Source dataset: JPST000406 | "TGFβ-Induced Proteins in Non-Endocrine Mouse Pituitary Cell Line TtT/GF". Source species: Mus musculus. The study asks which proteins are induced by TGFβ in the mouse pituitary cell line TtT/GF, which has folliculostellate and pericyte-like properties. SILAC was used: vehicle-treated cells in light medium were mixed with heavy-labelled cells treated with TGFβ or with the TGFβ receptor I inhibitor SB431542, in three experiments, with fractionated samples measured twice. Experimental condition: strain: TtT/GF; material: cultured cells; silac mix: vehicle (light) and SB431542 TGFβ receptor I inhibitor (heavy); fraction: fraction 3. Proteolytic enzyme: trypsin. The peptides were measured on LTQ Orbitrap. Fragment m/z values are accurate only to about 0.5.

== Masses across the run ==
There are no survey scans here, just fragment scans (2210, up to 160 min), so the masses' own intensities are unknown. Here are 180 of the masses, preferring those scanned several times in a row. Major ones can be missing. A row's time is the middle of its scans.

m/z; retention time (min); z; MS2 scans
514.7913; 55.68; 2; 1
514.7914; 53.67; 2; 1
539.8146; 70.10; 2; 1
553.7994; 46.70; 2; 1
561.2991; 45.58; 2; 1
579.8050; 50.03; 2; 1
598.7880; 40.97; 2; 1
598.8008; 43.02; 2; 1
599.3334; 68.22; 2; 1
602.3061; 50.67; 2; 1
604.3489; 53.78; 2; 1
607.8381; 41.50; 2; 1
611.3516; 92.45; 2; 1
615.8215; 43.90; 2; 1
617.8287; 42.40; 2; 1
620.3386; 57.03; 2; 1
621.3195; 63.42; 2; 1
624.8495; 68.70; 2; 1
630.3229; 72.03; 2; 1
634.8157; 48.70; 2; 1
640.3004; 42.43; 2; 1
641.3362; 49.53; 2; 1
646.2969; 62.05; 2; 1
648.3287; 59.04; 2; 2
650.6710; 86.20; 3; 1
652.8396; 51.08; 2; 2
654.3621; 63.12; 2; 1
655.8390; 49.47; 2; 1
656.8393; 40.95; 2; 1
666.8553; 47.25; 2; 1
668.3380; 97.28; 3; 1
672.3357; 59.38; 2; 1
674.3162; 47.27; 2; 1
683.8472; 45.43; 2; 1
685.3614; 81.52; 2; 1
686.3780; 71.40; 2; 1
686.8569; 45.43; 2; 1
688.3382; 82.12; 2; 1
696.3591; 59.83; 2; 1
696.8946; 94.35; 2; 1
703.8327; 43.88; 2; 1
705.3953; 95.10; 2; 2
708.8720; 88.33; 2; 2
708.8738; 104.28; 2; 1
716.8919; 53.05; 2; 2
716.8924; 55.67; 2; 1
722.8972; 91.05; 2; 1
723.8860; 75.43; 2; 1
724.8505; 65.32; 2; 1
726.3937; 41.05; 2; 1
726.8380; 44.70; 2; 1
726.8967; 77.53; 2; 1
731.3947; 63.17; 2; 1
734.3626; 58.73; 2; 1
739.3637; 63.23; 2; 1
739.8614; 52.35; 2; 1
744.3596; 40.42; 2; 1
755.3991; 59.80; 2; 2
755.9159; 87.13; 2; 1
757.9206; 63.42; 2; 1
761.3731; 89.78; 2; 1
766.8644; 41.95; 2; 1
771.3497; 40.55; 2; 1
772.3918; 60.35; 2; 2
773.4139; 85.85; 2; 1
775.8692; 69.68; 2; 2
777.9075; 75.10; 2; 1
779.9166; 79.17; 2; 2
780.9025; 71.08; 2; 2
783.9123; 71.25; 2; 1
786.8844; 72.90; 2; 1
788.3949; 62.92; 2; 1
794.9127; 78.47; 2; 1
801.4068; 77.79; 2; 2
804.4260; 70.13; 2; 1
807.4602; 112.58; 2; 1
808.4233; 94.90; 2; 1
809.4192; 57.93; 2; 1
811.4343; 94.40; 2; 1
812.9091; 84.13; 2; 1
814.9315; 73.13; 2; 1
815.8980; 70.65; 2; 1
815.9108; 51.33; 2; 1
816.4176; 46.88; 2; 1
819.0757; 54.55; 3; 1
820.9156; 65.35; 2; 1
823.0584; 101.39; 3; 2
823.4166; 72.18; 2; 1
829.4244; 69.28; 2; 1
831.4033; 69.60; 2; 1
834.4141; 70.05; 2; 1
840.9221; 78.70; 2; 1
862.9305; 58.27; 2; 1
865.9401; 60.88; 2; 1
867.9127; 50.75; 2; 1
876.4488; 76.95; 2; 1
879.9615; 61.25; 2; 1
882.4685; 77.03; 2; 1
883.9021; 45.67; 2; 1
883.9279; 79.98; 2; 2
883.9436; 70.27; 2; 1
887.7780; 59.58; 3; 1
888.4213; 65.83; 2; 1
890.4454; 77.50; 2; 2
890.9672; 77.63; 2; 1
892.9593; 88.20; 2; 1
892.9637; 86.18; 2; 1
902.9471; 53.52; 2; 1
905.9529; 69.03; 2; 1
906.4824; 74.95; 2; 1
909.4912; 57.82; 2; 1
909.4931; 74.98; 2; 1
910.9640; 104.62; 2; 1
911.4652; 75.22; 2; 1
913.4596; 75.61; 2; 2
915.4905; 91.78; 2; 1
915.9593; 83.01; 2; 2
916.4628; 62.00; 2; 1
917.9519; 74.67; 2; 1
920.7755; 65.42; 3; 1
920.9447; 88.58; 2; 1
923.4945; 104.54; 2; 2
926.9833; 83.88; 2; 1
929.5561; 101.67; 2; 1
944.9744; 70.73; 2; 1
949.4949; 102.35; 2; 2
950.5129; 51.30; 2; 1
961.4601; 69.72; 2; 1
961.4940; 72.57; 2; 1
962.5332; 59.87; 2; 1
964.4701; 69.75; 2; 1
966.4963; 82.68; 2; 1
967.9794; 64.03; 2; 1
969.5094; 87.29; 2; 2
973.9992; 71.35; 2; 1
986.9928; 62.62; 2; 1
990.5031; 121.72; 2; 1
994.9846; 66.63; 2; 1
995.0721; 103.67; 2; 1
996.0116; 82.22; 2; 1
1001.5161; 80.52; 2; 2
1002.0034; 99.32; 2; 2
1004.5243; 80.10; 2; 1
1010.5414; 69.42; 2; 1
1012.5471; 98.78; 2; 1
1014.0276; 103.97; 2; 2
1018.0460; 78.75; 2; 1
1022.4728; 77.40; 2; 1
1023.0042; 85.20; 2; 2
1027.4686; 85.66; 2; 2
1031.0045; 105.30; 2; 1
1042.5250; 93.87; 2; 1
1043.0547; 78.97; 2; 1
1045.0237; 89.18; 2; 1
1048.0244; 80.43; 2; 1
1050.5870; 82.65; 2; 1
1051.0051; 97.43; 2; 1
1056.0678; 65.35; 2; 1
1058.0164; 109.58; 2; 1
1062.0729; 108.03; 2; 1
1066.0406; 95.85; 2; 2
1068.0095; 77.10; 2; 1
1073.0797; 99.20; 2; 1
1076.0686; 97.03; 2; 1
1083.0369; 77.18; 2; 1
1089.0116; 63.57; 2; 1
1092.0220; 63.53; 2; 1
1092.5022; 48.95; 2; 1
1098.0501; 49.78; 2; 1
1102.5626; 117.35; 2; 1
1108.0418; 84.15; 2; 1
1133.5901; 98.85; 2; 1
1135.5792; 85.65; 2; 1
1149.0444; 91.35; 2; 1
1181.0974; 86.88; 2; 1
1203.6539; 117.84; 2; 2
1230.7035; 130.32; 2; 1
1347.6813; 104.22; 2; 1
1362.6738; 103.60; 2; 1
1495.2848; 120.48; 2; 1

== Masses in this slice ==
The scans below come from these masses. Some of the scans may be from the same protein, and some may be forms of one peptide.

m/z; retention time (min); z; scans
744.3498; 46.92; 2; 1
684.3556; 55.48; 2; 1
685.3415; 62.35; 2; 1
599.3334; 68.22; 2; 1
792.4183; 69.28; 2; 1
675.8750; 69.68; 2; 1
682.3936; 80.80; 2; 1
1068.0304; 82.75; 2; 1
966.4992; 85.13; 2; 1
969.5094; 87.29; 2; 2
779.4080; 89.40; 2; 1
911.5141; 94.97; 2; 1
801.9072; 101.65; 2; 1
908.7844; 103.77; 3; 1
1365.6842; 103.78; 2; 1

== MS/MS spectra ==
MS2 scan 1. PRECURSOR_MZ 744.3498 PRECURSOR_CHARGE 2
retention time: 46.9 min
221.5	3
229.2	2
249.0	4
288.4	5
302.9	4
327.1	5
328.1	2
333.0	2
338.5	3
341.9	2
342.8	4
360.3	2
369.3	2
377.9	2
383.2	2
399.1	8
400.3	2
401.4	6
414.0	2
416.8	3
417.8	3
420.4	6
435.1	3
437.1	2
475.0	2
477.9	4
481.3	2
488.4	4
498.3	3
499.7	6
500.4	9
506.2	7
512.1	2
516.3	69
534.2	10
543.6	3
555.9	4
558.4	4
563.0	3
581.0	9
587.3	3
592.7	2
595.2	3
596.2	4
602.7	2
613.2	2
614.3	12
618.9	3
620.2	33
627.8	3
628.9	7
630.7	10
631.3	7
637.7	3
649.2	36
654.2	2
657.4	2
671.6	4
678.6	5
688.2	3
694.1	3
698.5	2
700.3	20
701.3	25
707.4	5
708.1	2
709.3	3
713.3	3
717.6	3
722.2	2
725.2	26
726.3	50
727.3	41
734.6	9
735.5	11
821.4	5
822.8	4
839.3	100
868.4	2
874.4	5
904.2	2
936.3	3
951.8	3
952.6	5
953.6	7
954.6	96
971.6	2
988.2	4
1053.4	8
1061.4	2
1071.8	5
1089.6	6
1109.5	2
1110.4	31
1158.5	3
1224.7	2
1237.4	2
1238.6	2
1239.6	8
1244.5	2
Putative peptide: TFEGVDPQNTSMR[+6.0201] 0.99
Protein: Rab GDP dissociation inhibitor alpha (Gdi1, P50396)
Peak identities: 839.3 [y7], 954.6 [y8], 516.3 [b5-H2O], 649.2 [b6], 620.2 [y11²⁺], 1110.4 [y10], 725.2 [y6-NH3], 614.3 [y5], 735.5 [p-H2O²⁺], 534.2 [b5], 500.4 [y4], 399.1 [y3], 1053.4 [y9], 1239.6 [y11], 506.2 [a5], 1089.6 [b10], 821.4 [y7-H2O], 874.4 [b8], 249.0 [b2], 596.2 [y5-H2O], 435.1 [b4], 936.3 [y8-H2O], 1158.5 [b11-H2O], 400.3 [y3 13C]

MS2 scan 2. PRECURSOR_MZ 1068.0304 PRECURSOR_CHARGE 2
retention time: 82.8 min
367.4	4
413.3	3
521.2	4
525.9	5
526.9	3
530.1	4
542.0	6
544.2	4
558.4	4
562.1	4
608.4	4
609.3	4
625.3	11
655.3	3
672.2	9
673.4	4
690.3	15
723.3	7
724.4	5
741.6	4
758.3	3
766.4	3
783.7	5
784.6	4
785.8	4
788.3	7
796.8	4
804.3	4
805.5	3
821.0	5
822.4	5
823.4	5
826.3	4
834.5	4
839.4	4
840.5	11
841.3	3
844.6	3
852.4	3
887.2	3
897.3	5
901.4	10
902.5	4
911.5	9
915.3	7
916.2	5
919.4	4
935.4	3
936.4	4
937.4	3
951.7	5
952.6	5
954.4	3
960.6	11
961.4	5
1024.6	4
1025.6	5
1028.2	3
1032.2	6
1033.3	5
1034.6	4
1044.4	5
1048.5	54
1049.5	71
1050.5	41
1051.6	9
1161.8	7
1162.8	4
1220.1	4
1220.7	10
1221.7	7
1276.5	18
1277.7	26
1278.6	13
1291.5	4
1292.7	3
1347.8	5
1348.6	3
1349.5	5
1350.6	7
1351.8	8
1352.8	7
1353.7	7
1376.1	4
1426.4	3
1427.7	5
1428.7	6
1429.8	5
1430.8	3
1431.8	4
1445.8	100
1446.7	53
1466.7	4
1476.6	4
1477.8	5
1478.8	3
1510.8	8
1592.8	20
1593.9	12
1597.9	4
Putative peptide: TLQEAFPGAFGDLYTQNTR[+6.0201] 0.98
Protein: Glypican-1 (Gpc1, Q9QZF2)
Peak identities: 1445.8 [y13], 1446.7 [y13 13C], 1592.8 [y14], 690.3 [b6], 1593.9 [y14 13C], 625.3 [y5], 901.4 [y7], 1220.7 [y10], 1510.8 [b14], 1221.7 [y10 13C], 788.3 [y6], 1428.7 [y13-NH3], 1347.8 [b13], 1427.7 [y13-H2O], 1429.8 [y13-NH3 13C], 902.5 [y7 13C], 608.4 [y5-NH3], 826.3 [b8-H2O], 1291.5 [y11], 1292.7 [y11 13C]

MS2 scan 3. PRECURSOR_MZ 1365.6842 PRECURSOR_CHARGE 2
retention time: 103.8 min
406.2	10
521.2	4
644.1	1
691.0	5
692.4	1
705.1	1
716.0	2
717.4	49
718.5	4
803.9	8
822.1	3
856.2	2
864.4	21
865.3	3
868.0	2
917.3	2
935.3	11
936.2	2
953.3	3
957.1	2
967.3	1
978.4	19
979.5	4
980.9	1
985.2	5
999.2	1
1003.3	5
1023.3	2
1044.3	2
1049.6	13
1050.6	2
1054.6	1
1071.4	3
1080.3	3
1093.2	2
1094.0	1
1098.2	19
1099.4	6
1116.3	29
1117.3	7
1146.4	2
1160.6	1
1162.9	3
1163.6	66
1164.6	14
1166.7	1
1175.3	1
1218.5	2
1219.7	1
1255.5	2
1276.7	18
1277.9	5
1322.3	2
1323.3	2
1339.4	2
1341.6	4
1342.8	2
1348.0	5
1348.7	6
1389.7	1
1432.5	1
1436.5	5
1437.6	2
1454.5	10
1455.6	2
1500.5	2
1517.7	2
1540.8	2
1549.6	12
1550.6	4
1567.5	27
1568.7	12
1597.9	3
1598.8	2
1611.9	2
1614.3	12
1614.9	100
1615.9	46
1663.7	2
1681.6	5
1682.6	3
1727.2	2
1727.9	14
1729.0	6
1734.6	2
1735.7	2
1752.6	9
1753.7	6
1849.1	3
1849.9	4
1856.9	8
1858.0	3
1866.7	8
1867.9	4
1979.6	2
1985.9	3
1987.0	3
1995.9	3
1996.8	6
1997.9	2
Putative peptide: MYSYVTEELPQLINANFPVDPQR[+6.0201] 0.99
Protein: S-formylglutathione hydrolase (Esd, Q9R0P3)
Peak identities: 1614.9 [y14], 1163.6 [y10], 717.4 [y6], 1615.9 [y14 13C], 1116.3 [b9], 1567.5 [b13], 864.4 [y7], 1098.2 [b9-H2O], 978.4 [y8], 1276.7 [y11], 1727.9 [y15], 1164.6 [y10 13C], 1049.6 [y9], 1568.7 [b13 13C], 1549.6 [b13-H2O], 1454.5 [b12], 406.2 [y3], 1752.6 [b15], 1866.7 [b16], 1856.9 [y16], 1117.3 [b9 13C], 1996.8 [b17-NH3], 1729.0 [y15 13C], 1753.7 [b15 13C], 1681.6 [b14], 1003.3 [b8], 985.2 [b8-H2O], 1277.9 [y11 13C], 521.2 [y4], 718.5 [y6 13C], 1341.6 [b11], 1849.9 [b16-NH3], 1867.9 [b16 13C], 979.5 [y8 13C], 1682.6 [b14 13C], 1597.9 [y14-NH3], 865.3 [y7 13C], 1995.9 [b17-H2O], 1858.0 [y16 13C], 1455.6 [b12 13C], 1342.8 [b11 13C], 1050.6 [y9 13C], 1146.4 [y10-NH3], 856.2 [b7-H2O], 1997.9 [b17-NH3 13C], 1598.8 [y14-NH3 13C]

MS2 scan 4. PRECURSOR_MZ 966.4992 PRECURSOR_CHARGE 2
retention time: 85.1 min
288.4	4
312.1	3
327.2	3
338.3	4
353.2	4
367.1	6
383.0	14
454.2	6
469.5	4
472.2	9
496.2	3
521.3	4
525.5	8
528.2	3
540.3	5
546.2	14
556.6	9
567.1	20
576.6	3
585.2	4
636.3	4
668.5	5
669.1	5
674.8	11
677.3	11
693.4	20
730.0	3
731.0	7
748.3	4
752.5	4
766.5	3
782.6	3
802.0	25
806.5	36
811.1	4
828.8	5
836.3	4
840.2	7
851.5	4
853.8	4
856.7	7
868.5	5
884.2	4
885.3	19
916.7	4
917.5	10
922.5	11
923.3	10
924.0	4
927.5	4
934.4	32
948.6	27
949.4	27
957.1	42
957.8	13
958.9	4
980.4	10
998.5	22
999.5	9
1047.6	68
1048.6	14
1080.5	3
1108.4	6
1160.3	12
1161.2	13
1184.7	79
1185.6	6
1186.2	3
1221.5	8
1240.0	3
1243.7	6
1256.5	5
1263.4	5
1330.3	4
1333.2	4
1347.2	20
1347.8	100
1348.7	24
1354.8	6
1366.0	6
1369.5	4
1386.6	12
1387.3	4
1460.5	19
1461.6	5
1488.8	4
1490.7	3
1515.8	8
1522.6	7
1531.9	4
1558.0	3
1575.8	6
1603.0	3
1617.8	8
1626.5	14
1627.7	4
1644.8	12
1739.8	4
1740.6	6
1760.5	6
Putative peptide: EAEAAIYHLQLFEELR 0.99
Protein: Pyruvate kinase PKM (Pkm, P52480)
Peak identities: 1347.8 [y10], 1184.7 [y9], 1047.6 [y8], 957.1 [p-H2O²⁺], 806.5 [y6], 934.4 [y7], 802.0 [y13²⁺], 1348.7 [y10 13C], 998.5 [b9], 693.4 [y5], 567.1 [b6-H2O], 885.3 [b8], 1460.5 [y11], 383.0 [b4-H2O], 546.2 [y4], 1048.6 [y8 13C], 1644.8 [b14], 1386.6 [b12], 674.8 [y10²⁺], 917.5 [y7-NH3], 980.4 [b9-H2O], 472.2 [b5], 999.5 [b9 13C], 1515.8 [b13], 731.0 [y11²⁺], 1185.6 [y9 13C], 454.2 [b5-H2O], 1461.6 [y11 13C], 1739.8 [b15-H2O], 1531.9 [y12], 748.3 [b7], 288.4 [y2], 585.2 [b6], 1603.0 [y13], 766.5 [y12²⁺], 312.1 [b3-H2O]

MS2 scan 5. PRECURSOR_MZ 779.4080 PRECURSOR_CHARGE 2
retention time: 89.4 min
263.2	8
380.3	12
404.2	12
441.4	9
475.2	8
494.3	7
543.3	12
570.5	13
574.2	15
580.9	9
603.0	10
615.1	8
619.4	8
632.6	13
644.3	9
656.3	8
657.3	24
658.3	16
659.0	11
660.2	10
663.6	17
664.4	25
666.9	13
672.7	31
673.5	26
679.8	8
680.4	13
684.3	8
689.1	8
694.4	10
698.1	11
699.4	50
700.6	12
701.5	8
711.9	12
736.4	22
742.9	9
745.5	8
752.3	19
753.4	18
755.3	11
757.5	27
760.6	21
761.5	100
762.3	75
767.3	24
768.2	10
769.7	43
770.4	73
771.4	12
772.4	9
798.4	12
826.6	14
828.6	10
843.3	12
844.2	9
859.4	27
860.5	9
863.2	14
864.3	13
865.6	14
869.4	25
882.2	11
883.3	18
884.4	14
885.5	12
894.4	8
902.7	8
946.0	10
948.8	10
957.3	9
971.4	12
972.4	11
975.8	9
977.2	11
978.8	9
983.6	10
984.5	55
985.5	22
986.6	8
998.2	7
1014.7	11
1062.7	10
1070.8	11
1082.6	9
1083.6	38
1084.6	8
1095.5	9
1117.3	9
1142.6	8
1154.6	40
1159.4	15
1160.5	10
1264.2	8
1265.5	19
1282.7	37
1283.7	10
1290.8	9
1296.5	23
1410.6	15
Putative peptide: FQQAVDAVEEFLR[+6.0201] 0.99
Protein: Cytokine-like nuclear factor N-PAC (Glyr1, Q922P9)
Peak identities: 770.4 [p-H2O²⁺], 984.5 [y8], 699.4 [y5], 1154.6 [y10], 1083.6 [y9], 1282.7 [y11], 859.4 [b8], 869.4 [y7], 985.5 [y8 13C], 574.2 [b5], 1410.6 [y12], 570.5 [y4], 700.6 [y5 13C], 404.2 [b3], 798.4 [y6], 971.4 [b9-NH3], 1283.7 [y11 13C], 441.4 [y3], 860.5 [b8 13C], 475.2 [b4], 1084.6 [y9 13C]

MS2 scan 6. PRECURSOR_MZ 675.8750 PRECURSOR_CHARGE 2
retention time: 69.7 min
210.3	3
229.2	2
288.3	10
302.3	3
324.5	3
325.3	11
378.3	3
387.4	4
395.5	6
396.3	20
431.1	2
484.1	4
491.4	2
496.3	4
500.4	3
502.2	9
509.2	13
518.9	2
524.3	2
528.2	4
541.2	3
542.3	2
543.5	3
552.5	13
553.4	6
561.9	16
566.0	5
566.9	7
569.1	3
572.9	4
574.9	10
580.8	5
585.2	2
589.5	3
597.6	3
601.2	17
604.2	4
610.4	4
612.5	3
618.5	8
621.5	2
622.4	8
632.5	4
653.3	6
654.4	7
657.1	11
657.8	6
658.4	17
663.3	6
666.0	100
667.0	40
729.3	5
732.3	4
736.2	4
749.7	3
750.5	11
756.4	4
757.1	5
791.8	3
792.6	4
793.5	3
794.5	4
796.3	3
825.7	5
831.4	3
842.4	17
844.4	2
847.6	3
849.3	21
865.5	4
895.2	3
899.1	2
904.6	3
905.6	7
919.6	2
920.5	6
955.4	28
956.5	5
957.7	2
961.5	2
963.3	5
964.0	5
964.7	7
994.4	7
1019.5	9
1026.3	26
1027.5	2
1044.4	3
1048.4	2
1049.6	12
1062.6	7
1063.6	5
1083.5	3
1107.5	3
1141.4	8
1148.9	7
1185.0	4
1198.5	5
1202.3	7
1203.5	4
Putative peptide: AMVEAVQLIADGK[+6.0201] 0.99
Protein: Mitochondrial 10-formyltetrahydrofolate dehydrogenase (Aldh1l2, Q8K009)
Peak identities: 955.4 [b9], 1026.3 [b10], 849.3 [y8], 396.3 [y4], 601.2 [b6], 842.4 [b8], 509.2 [y5], 1049.6 [y10], 325.3 [y3], 750.5 [y7], 574.9 [y11²⁺], 502.2 [b5], 622.4 [y6], 1141.4 [b11], 920.5 [y9], 729.3 [b7], 1198.5 [b12], 956.5 [b9 13C], 484.1 [b5-H2O], 831.4 [y8-H2O], 210.3 [y2], 1027.5 [b10 13C], 431.1 [b4]

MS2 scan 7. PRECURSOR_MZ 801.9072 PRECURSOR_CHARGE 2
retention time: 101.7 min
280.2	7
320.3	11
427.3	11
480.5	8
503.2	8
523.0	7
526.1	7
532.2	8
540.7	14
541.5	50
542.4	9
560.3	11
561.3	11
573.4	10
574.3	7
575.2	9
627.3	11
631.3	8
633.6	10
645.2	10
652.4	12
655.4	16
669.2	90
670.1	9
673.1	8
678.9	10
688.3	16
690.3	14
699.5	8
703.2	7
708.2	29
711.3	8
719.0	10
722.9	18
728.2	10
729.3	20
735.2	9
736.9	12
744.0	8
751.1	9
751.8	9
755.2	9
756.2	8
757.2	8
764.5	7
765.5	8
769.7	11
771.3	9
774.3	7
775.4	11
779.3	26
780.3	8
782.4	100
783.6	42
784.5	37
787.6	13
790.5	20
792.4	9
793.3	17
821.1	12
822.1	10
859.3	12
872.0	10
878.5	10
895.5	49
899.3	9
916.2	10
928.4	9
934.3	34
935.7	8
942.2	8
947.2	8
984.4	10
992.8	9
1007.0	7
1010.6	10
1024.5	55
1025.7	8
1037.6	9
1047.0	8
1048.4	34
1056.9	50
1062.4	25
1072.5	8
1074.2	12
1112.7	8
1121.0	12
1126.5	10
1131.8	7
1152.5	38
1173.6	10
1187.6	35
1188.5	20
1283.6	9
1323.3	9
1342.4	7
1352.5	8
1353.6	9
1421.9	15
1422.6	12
Putative peptide: FGDMQEIIQNFVR[+6.0201] 0.99
Protein: Protein NDRG2 (Ndrg2, Q9QYG0)
Peak identities: 782.4 [y6], 669.2 [y5], 1024.5 [y8], 895.5 [y7], 1152.5 [y9], 934.3 [b8], 708.2 [b6], 1062.4 [b9], 1422.6 [b12], 878.5 [y7-NH3], 1283.6 [y10], 670.1 [y5 13C], 1025.7 [y8 13C], 280.2 [y2]

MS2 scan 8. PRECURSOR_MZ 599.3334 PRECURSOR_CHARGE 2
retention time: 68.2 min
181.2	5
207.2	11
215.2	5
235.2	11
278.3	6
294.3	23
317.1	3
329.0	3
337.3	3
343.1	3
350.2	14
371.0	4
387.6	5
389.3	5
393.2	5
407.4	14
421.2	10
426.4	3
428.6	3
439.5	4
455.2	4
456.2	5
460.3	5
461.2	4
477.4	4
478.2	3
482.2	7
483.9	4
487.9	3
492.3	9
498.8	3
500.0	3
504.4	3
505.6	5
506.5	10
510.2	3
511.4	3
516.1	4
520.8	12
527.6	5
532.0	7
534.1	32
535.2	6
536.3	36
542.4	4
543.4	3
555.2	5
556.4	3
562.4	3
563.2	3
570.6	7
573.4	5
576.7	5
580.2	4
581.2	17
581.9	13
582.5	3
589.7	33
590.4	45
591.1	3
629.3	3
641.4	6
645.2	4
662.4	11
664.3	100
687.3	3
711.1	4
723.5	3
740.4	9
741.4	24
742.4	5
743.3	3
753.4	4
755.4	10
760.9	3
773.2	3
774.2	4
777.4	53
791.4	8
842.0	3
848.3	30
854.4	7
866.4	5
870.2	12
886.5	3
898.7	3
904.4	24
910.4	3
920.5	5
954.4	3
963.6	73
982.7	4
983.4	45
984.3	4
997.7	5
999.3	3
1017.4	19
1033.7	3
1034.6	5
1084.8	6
Putative peptide: YADALQEIIR[+6.0201] 0.99
Protein: Sulfide:quinone oxidoreductase, mitochondrial (Sqor, Q9R112)
Peak identities: 664.3 [y5], 963.6 [y8], 777.4 [y6], 590.4 [p-H2O²⁺], 536.3 [y4], 534.1 [b5], 848.3 [y7], 904.4 [b8], 294.3 [y2], 1017.4 [b9], 407.4 [y3], 350.2 [b3], 662.4 [b6], 207.2 [a2], 235.2 [b2], 421.2 [b4], 791.4 [b7], 535.2 [b5 13C], 1034.6 [y9], 181.2 [y1], 393.2 [a4], 645.2 [b6-NH3], 516.1 [b5-H2O], 886.5 [b8-H2O], 773.2 [b7-H2O]

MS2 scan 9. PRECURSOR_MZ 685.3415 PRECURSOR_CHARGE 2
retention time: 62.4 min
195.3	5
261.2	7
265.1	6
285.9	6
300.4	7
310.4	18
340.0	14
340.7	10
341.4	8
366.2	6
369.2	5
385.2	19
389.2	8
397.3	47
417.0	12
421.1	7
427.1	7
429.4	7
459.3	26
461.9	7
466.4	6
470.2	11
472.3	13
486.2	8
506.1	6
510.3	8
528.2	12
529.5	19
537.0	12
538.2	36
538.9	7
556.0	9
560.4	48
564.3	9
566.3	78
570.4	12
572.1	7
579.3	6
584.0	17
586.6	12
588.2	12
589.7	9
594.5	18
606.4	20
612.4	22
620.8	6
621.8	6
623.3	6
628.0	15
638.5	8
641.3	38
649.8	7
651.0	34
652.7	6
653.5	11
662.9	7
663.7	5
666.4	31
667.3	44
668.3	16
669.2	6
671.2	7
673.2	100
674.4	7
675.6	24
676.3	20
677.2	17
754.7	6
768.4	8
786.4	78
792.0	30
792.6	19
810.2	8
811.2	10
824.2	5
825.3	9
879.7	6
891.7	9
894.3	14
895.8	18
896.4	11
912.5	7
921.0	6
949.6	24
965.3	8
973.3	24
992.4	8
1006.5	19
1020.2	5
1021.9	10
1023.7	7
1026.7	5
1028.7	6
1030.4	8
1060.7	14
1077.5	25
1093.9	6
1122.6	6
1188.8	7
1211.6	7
Putative peptide: EYAGYLLYSER[+6.0201] 0.99
Protein: Prolow-density lipoprotein receptor-related protein 1 (Lrp1, Q91ZX7)
Peak identities: 673.2 [y5], 786.4 [y6], 566.3 [b5-H2O], 560.4 [y4], 397.3 [y3], 1077.5 [y9], 949.6 [y7], 973.3 [b8], 676.3 [p-H2O²⁺], 1006.5 [y8], 584.0 [b5], 768.4 [y6-H2O], 674.4 [y5 13C], 421.1 [b4], 620.8 [y10²⁺], 265.1 [a2]

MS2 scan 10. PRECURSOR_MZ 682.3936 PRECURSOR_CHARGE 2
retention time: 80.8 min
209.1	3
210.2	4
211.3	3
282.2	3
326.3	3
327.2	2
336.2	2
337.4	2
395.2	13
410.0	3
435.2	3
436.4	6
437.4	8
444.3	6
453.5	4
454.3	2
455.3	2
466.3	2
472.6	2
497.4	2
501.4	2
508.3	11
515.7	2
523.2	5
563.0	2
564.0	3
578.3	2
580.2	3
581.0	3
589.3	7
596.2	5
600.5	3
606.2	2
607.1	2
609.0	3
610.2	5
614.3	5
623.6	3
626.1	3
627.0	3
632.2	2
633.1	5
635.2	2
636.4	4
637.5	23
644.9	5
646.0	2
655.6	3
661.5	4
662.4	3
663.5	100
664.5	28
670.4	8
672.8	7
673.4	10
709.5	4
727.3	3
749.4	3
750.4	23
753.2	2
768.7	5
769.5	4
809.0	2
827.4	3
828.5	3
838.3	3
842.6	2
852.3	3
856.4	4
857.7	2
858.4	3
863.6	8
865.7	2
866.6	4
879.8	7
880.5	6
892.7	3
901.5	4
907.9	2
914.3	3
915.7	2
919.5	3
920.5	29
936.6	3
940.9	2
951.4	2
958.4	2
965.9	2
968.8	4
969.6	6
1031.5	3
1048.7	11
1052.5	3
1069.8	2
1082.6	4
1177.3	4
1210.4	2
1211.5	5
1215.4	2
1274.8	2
Putative peptide: VSEQGLIEILEK[+6.0201] 0.99
Protein: Programmed cell death protein 5 (Pdcd5, P56812)
Peak identities: 920.5 [y8], 637.5 [y5], 750.4 [y6], 395.2 [y3], 508.3 [y4], 1048.7 [y9], 673.4 [p-H2O²⁺], 863.6 [y7], 969.6 [b9], 444.3 [b4], 614.3 [b6], 596.2 [b6-H2O], 856.4 [b8], 1082.6 [b10], 727.3 [b7], 282.2 [y2], 838.3 [b8-H2O], 951.4 [b9-H2O]

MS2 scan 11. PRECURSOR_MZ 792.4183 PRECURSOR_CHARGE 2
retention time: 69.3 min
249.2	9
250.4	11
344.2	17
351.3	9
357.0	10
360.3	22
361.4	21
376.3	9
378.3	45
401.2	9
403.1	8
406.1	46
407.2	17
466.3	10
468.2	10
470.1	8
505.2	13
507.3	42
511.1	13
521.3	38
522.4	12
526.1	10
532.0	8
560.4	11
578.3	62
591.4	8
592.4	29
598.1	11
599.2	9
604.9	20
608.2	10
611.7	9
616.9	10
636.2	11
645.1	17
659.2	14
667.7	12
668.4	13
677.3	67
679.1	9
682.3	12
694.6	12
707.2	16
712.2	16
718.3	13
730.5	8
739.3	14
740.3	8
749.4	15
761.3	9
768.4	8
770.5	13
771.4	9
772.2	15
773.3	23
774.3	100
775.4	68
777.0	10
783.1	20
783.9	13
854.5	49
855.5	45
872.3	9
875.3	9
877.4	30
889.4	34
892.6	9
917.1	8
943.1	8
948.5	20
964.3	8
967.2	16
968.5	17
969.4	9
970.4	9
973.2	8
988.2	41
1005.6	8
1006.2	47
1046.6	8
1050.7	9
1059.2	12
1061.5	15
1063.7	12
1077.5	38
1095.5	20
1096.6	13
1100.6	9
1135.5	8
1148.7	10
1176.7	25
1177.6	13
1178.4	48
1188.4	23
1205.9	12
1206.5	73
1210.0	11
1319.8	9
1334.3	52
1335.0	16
Putative peptide: TYEEIASLVAEQPK[+6.0201] 0.99
Protein: Sorting nexin-9 (Snx9, Q91VH2)
Peak identities: 1206.5 [b11], 677.3 [y6], 578.3 [y5], 1006.2 [b9], 378.3 [y3], 507.3 [y4], 1077.5 [b10], 889.4 [b8-H2O], 877.4 [y8], 948.5 [y9], 707.2 [b6], 1061.5 [y10], 505.2 [b4-H2O], 636.2 [b5], 608.2 [a5], 1319.8 [y12]

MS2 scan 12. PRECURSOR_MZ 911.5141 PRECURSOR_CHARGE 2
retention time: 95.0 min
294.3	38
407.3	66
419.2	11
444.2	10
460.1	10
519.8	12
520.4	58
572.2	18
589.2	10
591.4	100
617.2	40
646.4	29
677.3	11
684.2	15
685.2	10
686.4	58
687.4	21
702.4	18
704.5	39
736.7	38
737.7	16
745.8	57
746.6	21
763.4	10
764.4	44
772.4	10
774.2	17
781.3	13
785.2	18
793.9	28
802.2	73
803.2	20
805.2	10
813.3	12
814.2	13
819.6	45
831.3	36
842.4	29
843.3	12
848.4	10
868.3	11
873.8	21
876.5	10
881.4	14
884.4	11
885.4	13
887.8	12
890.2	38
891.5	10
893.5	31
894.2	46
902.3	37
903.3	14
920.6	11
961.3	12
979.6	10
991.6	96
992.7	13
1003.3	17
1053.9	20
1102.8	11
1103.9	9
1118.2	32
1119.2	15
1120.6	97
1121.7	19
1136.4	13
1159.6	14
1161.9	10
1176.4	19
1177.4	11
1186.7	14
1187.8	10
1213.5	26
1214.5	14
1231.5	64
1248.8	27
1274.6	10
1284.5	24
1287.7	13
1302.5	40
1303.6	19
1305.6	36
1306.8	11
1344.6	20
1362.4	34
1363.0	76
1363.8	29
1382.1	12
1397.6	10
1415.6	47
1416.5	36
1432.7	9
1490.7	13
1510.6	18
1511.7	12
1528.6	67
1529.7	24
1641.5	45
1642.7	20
Putative peptide: AFLQGGQEATDIALLLR[+6.0201] 0.99
Protein: Dynactin subunit 1 (Dctn1, O08788)
Peak identities: 591.4 [y5], 1120.6 [y10], 991.6 [y9], 1528.6 [b15], 407.3 [y3], 1231.5 [b12], 686.4 [y6-H2O], 520.4 [y4], 745.8 [y14²⁺], 1415.6 [b14], 819.6 [y7], 1302.5 [b13], 704.5 [y6], 294.3 [y2], 831.3 [b8], 1416.5 [b14 13C], 1305.6 [y12], 1213.5 [b12-H2O], 1529.7 [b15 13C], 687.4 [y6-H2O 13C], 1121.7 [y10 13C], 1303.6 [b13 13C], 702.4 [b7], 1003.3 [b10], 684.2 [b7-H2O], 1287.7 [y12-H2O], 1490.7 [y14], 885.4 [b9-NH3], 992.7 [y9 13C], 813.3 [b8-H2O], 920.6 [y8], 884.4 [b9-H2O], 1274.6 [a13]

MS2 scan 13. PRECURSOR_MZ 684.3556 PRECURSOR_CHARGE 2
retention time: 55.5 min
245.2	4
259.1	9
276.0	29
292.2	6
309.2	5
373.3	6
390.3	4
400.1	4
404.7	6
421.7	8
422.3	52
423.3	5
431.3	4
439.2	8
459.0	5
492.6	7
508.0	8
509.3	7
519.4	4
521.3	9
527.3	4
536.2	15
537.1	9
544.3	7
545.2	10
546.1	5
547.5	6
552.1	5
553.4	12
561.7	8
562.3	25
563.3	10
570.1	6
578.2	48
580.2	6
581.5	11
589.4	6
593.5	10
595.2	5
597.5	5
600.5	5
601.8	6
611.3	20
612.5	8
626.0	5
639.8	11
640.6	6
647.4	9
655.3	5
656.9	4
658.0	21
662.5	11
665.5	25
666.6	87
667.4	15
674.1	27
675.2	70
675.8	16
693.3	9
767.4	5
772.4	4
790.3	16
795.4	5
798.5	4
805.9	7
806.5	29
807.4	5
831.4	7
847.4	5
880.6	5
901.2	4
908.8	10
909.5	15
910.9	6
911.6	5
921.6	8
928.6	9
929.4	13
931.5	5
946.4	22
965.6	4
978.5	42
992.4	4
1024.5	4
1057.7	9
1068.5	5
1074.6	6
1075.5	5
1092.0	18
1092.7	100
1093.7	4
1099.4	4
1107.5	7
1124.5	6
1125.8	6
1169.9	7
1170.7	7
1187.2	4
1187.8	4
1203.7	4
Putative peptide: FQNGDIDGVLQR[+6.0201] 0.99
Protein: Mitochondrial 10-formyltetrahydrofolate dehydrogenase (Aldh1l2, Q8K009)
Peak identities: 1092.7 [y10], 422.3 [y3], 578.2 [y5], 978.5 [y9], 276.0 [b2], 806.5 [y7], 562.3 [b5], 946.4 [b9], 790.3 [b7], 929.4 [b9-NH3], 545.2 [b5-NH3], 563.3 [b5 13C], 521.3 [y4], 259.1 [b2-NH3], 693.3 [y6], 544.3 [b5-H2O], 292.2 [y2-NH3], 1074.6 [y10-H2O], 309.2 [y2], 847.4 [b8], 807.4 [y7 13C], 423.3 [y3 13C], 1093.7 [y10 13C], 1203.7 [y11-NH3], 390.3 [b3], 772.4 [b7-H2O]

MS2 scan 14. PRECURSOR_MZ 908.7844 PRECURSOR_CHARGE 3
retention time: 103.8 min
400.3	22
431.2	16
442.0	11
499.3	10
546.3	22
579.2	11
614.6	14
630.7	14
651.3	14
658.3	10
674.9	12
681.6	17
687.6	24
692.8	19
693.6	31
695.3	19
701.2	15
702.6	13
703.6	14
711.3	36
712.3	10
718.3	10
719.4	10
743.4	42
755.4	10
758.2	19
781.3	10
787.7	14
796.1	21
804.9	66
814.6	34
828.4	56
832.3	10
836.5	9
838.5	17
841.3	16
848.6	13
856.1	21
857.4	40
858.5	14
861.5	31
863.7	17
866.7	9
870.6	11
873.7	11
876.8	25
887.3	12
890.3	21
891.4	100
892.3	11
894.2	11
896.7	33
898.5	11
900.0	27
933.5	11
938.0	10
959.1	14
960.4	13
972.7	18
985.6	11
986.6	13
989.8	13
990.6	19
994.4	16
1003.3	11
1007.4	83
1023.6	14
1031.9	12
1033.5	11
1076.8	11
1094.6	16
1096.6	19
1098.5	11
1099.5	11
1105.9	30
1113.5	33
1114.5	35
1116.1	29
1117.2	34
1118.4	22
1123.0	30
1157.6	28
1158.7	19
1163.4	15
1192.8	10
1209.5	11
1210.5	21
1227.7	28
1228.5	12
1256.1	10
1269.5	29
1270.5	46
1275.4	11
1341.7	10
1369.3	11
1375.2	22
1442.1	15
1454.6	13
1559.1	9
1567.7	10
Compared with scan 3, this peptide measures about 6.02 Da lighter. The peaks in common include that scan's b8, b12 and b13. Shifted by that mass: scan 3's y3 to 400.3, y6 to 711.3, y10 to 1157.6, y11 to 1270.5.
Putative peptide: MYSYVTEELPQLINANFPVDPQR 0.99
Protein: S-formylglutathione hydrolase (Esd, Q9R0P3)
Peak identities: 1007.4 [b17²⁺], 804.9 [y14²⁺], 1270.5 [y11], 711.3 [y6], 861.5 [y15²⁺], 1105.9 [b19²⁺], 1157.6 [y10], 876.8 [b15²⁺], 400.3 [y3], 1158.7 [y10 13C], 990.6 [y17²⁺], 841.3 [b14²⁺ or y7-NH3], 1454.6 [b12], 1098.5 [b9-H2O], 1003.3 [b8], 712.3 [y6 13C], 1567.7 [b13]

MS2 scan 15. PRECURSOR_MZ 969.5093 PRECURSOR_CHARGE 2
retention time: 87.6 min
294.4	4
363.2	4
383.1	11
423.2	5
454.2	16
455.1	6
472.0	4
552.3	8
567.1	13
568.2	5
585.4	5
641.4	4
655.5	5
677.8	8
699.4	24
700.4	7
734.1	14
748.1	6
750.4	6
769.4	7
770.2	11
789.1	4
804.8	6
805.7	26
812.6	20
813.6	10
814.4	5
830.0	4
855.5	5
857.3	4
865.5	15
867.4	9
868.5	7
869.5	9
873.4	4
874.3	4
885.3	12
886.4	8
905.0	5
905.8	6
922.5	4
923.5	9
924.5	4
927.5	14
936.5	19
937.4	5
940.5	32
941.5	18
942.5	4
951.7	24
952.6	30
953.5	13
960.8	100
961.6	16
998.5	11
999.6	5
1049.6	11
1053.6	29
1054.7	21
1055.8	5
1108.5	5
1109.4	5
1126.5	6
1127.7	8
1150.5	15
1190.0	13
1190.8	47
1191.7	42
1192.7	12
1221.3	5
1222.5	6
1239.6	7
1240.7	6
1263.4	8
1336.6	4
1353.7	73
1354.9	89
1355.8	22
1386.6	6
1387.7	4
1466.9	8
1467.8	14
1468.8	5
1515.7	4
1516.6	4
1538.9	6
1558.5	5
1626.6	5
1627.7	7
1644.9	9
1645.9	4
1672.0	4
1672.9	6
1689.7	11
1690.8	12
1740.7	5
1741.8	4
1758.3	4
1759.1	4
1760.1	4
Against scan 4, this peptide measures about 6.02 Da heavier. Recurring here: scan 4's b5, b6, b8, b9, b12, b13 and b14. Shifted by that mass: scan 4's y2 to 294.4, y4 to 552.3, y5 to 699.4, y6 to 812.6, y7 to 940.5.
Putative peptide: EAEAAIYHLQLFEELR[+6.0201] 0.99
Protein: Pyruvate kinase PKM (Pkm, P52480)
Peak identities: 960.8 [p-H2O²⁺], 1353.7 [y10], 1190.8 [y9], 1191.7 [y9 13C], 940.5 [y7], 1053.6 [y8], 699.4 [y5], 1054.7 [y8 13C], 812.6 [y6], 941.5 [y7 13C], 454.2 [b5-H2O], 734.1 [y11²⁺], 567.1 [b6-H2O], 885.3 [b8], 998.5 [b9], 383.1 [b4-H2O], 813.6 [y6 13C], 867.4 [b8-H2O], 923.5 [y7-NH3], 869.5 [y14²⁺], 1644.9 [b14], 1466.9 [y11], 552.3 [y4], 886.4 [b8 13C], 700.4 [y5 13C], 1239.6 [b11], 769.4 [y12²⁺], 1627.7 [b14-NH3], 1386.6 [b12], 1126.5 [b10], 455.1 [b5-H2O 13C], 1240.7 [b11 13C], 568.2 [b6-H2O 13C], 585.4 [b6], 999.6 [b9 13C], 1109.4 [b10-NH3], 905.0 [y15²⁺], 423.2 [y3], 1108.5 [b10-H2O], 1740.7 [b15-NH3], 924.5 [y7-NH3 13C], 1645.9 [b14 13C], 1387.7 [b12 13C], 472.0 [b5], 922.5 [y7-H2O], 1515.7 [b13], 294.4 [y2], 1741.8 [b15-NH3 13C]

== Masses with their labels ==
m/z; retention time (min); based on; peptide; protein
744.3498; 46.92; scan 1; TFEGVDPQNTSMR[+6.0201]; Gdi1
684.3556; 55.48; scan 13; FQNGDIDGVLQR[+6.0201]; Aldh1l2
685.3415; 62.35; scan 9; EYAGYLLYSER[+6.0201]; Lrp1
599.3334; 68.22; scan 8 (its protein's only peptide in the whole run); YADALQEIIR[+6.0201]; Sqor (rests on one peptide)
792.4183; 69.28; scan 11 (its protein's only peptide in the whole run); TYEEIASLVAEQPK[+6.0201]; Snx9 (rests on one peptide)
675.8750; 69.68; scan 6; AMVEAVQLIADGK[+6.0201]; Aldh1l2
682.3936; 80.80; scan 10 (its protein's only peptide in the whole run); VSEQGLIEILEK[+6.0201]; Pdcd5 (rests on one peptide)
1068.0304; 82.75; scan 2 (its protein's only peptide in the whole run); TLQEAFPGAFGDLYTQNTR[+6.0201]; Gpc1 (rests on one peptide)
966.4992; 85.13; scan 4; EAEAAIYHLQLFEELR; Pkm
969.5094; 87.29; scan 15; EAEAAIYHLQLFEELR[+6.0201]; Pkm
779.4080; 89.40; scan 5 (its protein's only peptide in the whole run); FQQAVDAVEEFLR[+6.0201]; Glyr1 (rests on one peptide)
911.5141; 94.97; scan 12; AFLQGGQEATDIALLLR[+6.0201]; Dctn1
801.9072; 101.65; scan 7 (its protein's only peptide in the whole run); FGDMQEIIQNFVR[+6.0201]; Ndrg2 (rests on one peptide)
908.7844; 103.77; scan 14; MYSYVTEELPQLINANFPVDPQR; Esd
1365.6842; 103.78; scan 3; MYSYVTEELPQLINANFPVDPQR[+6.0201]; Esd

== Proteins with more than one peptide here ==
- Scans 6 and 13: 2 peptides of Mitochondrial 10-formyltetrahydrofolate dehydrogenase (Aldh1l2, Q8K009). These scans cover residues 197-209 and 836-847 of its 923 residues.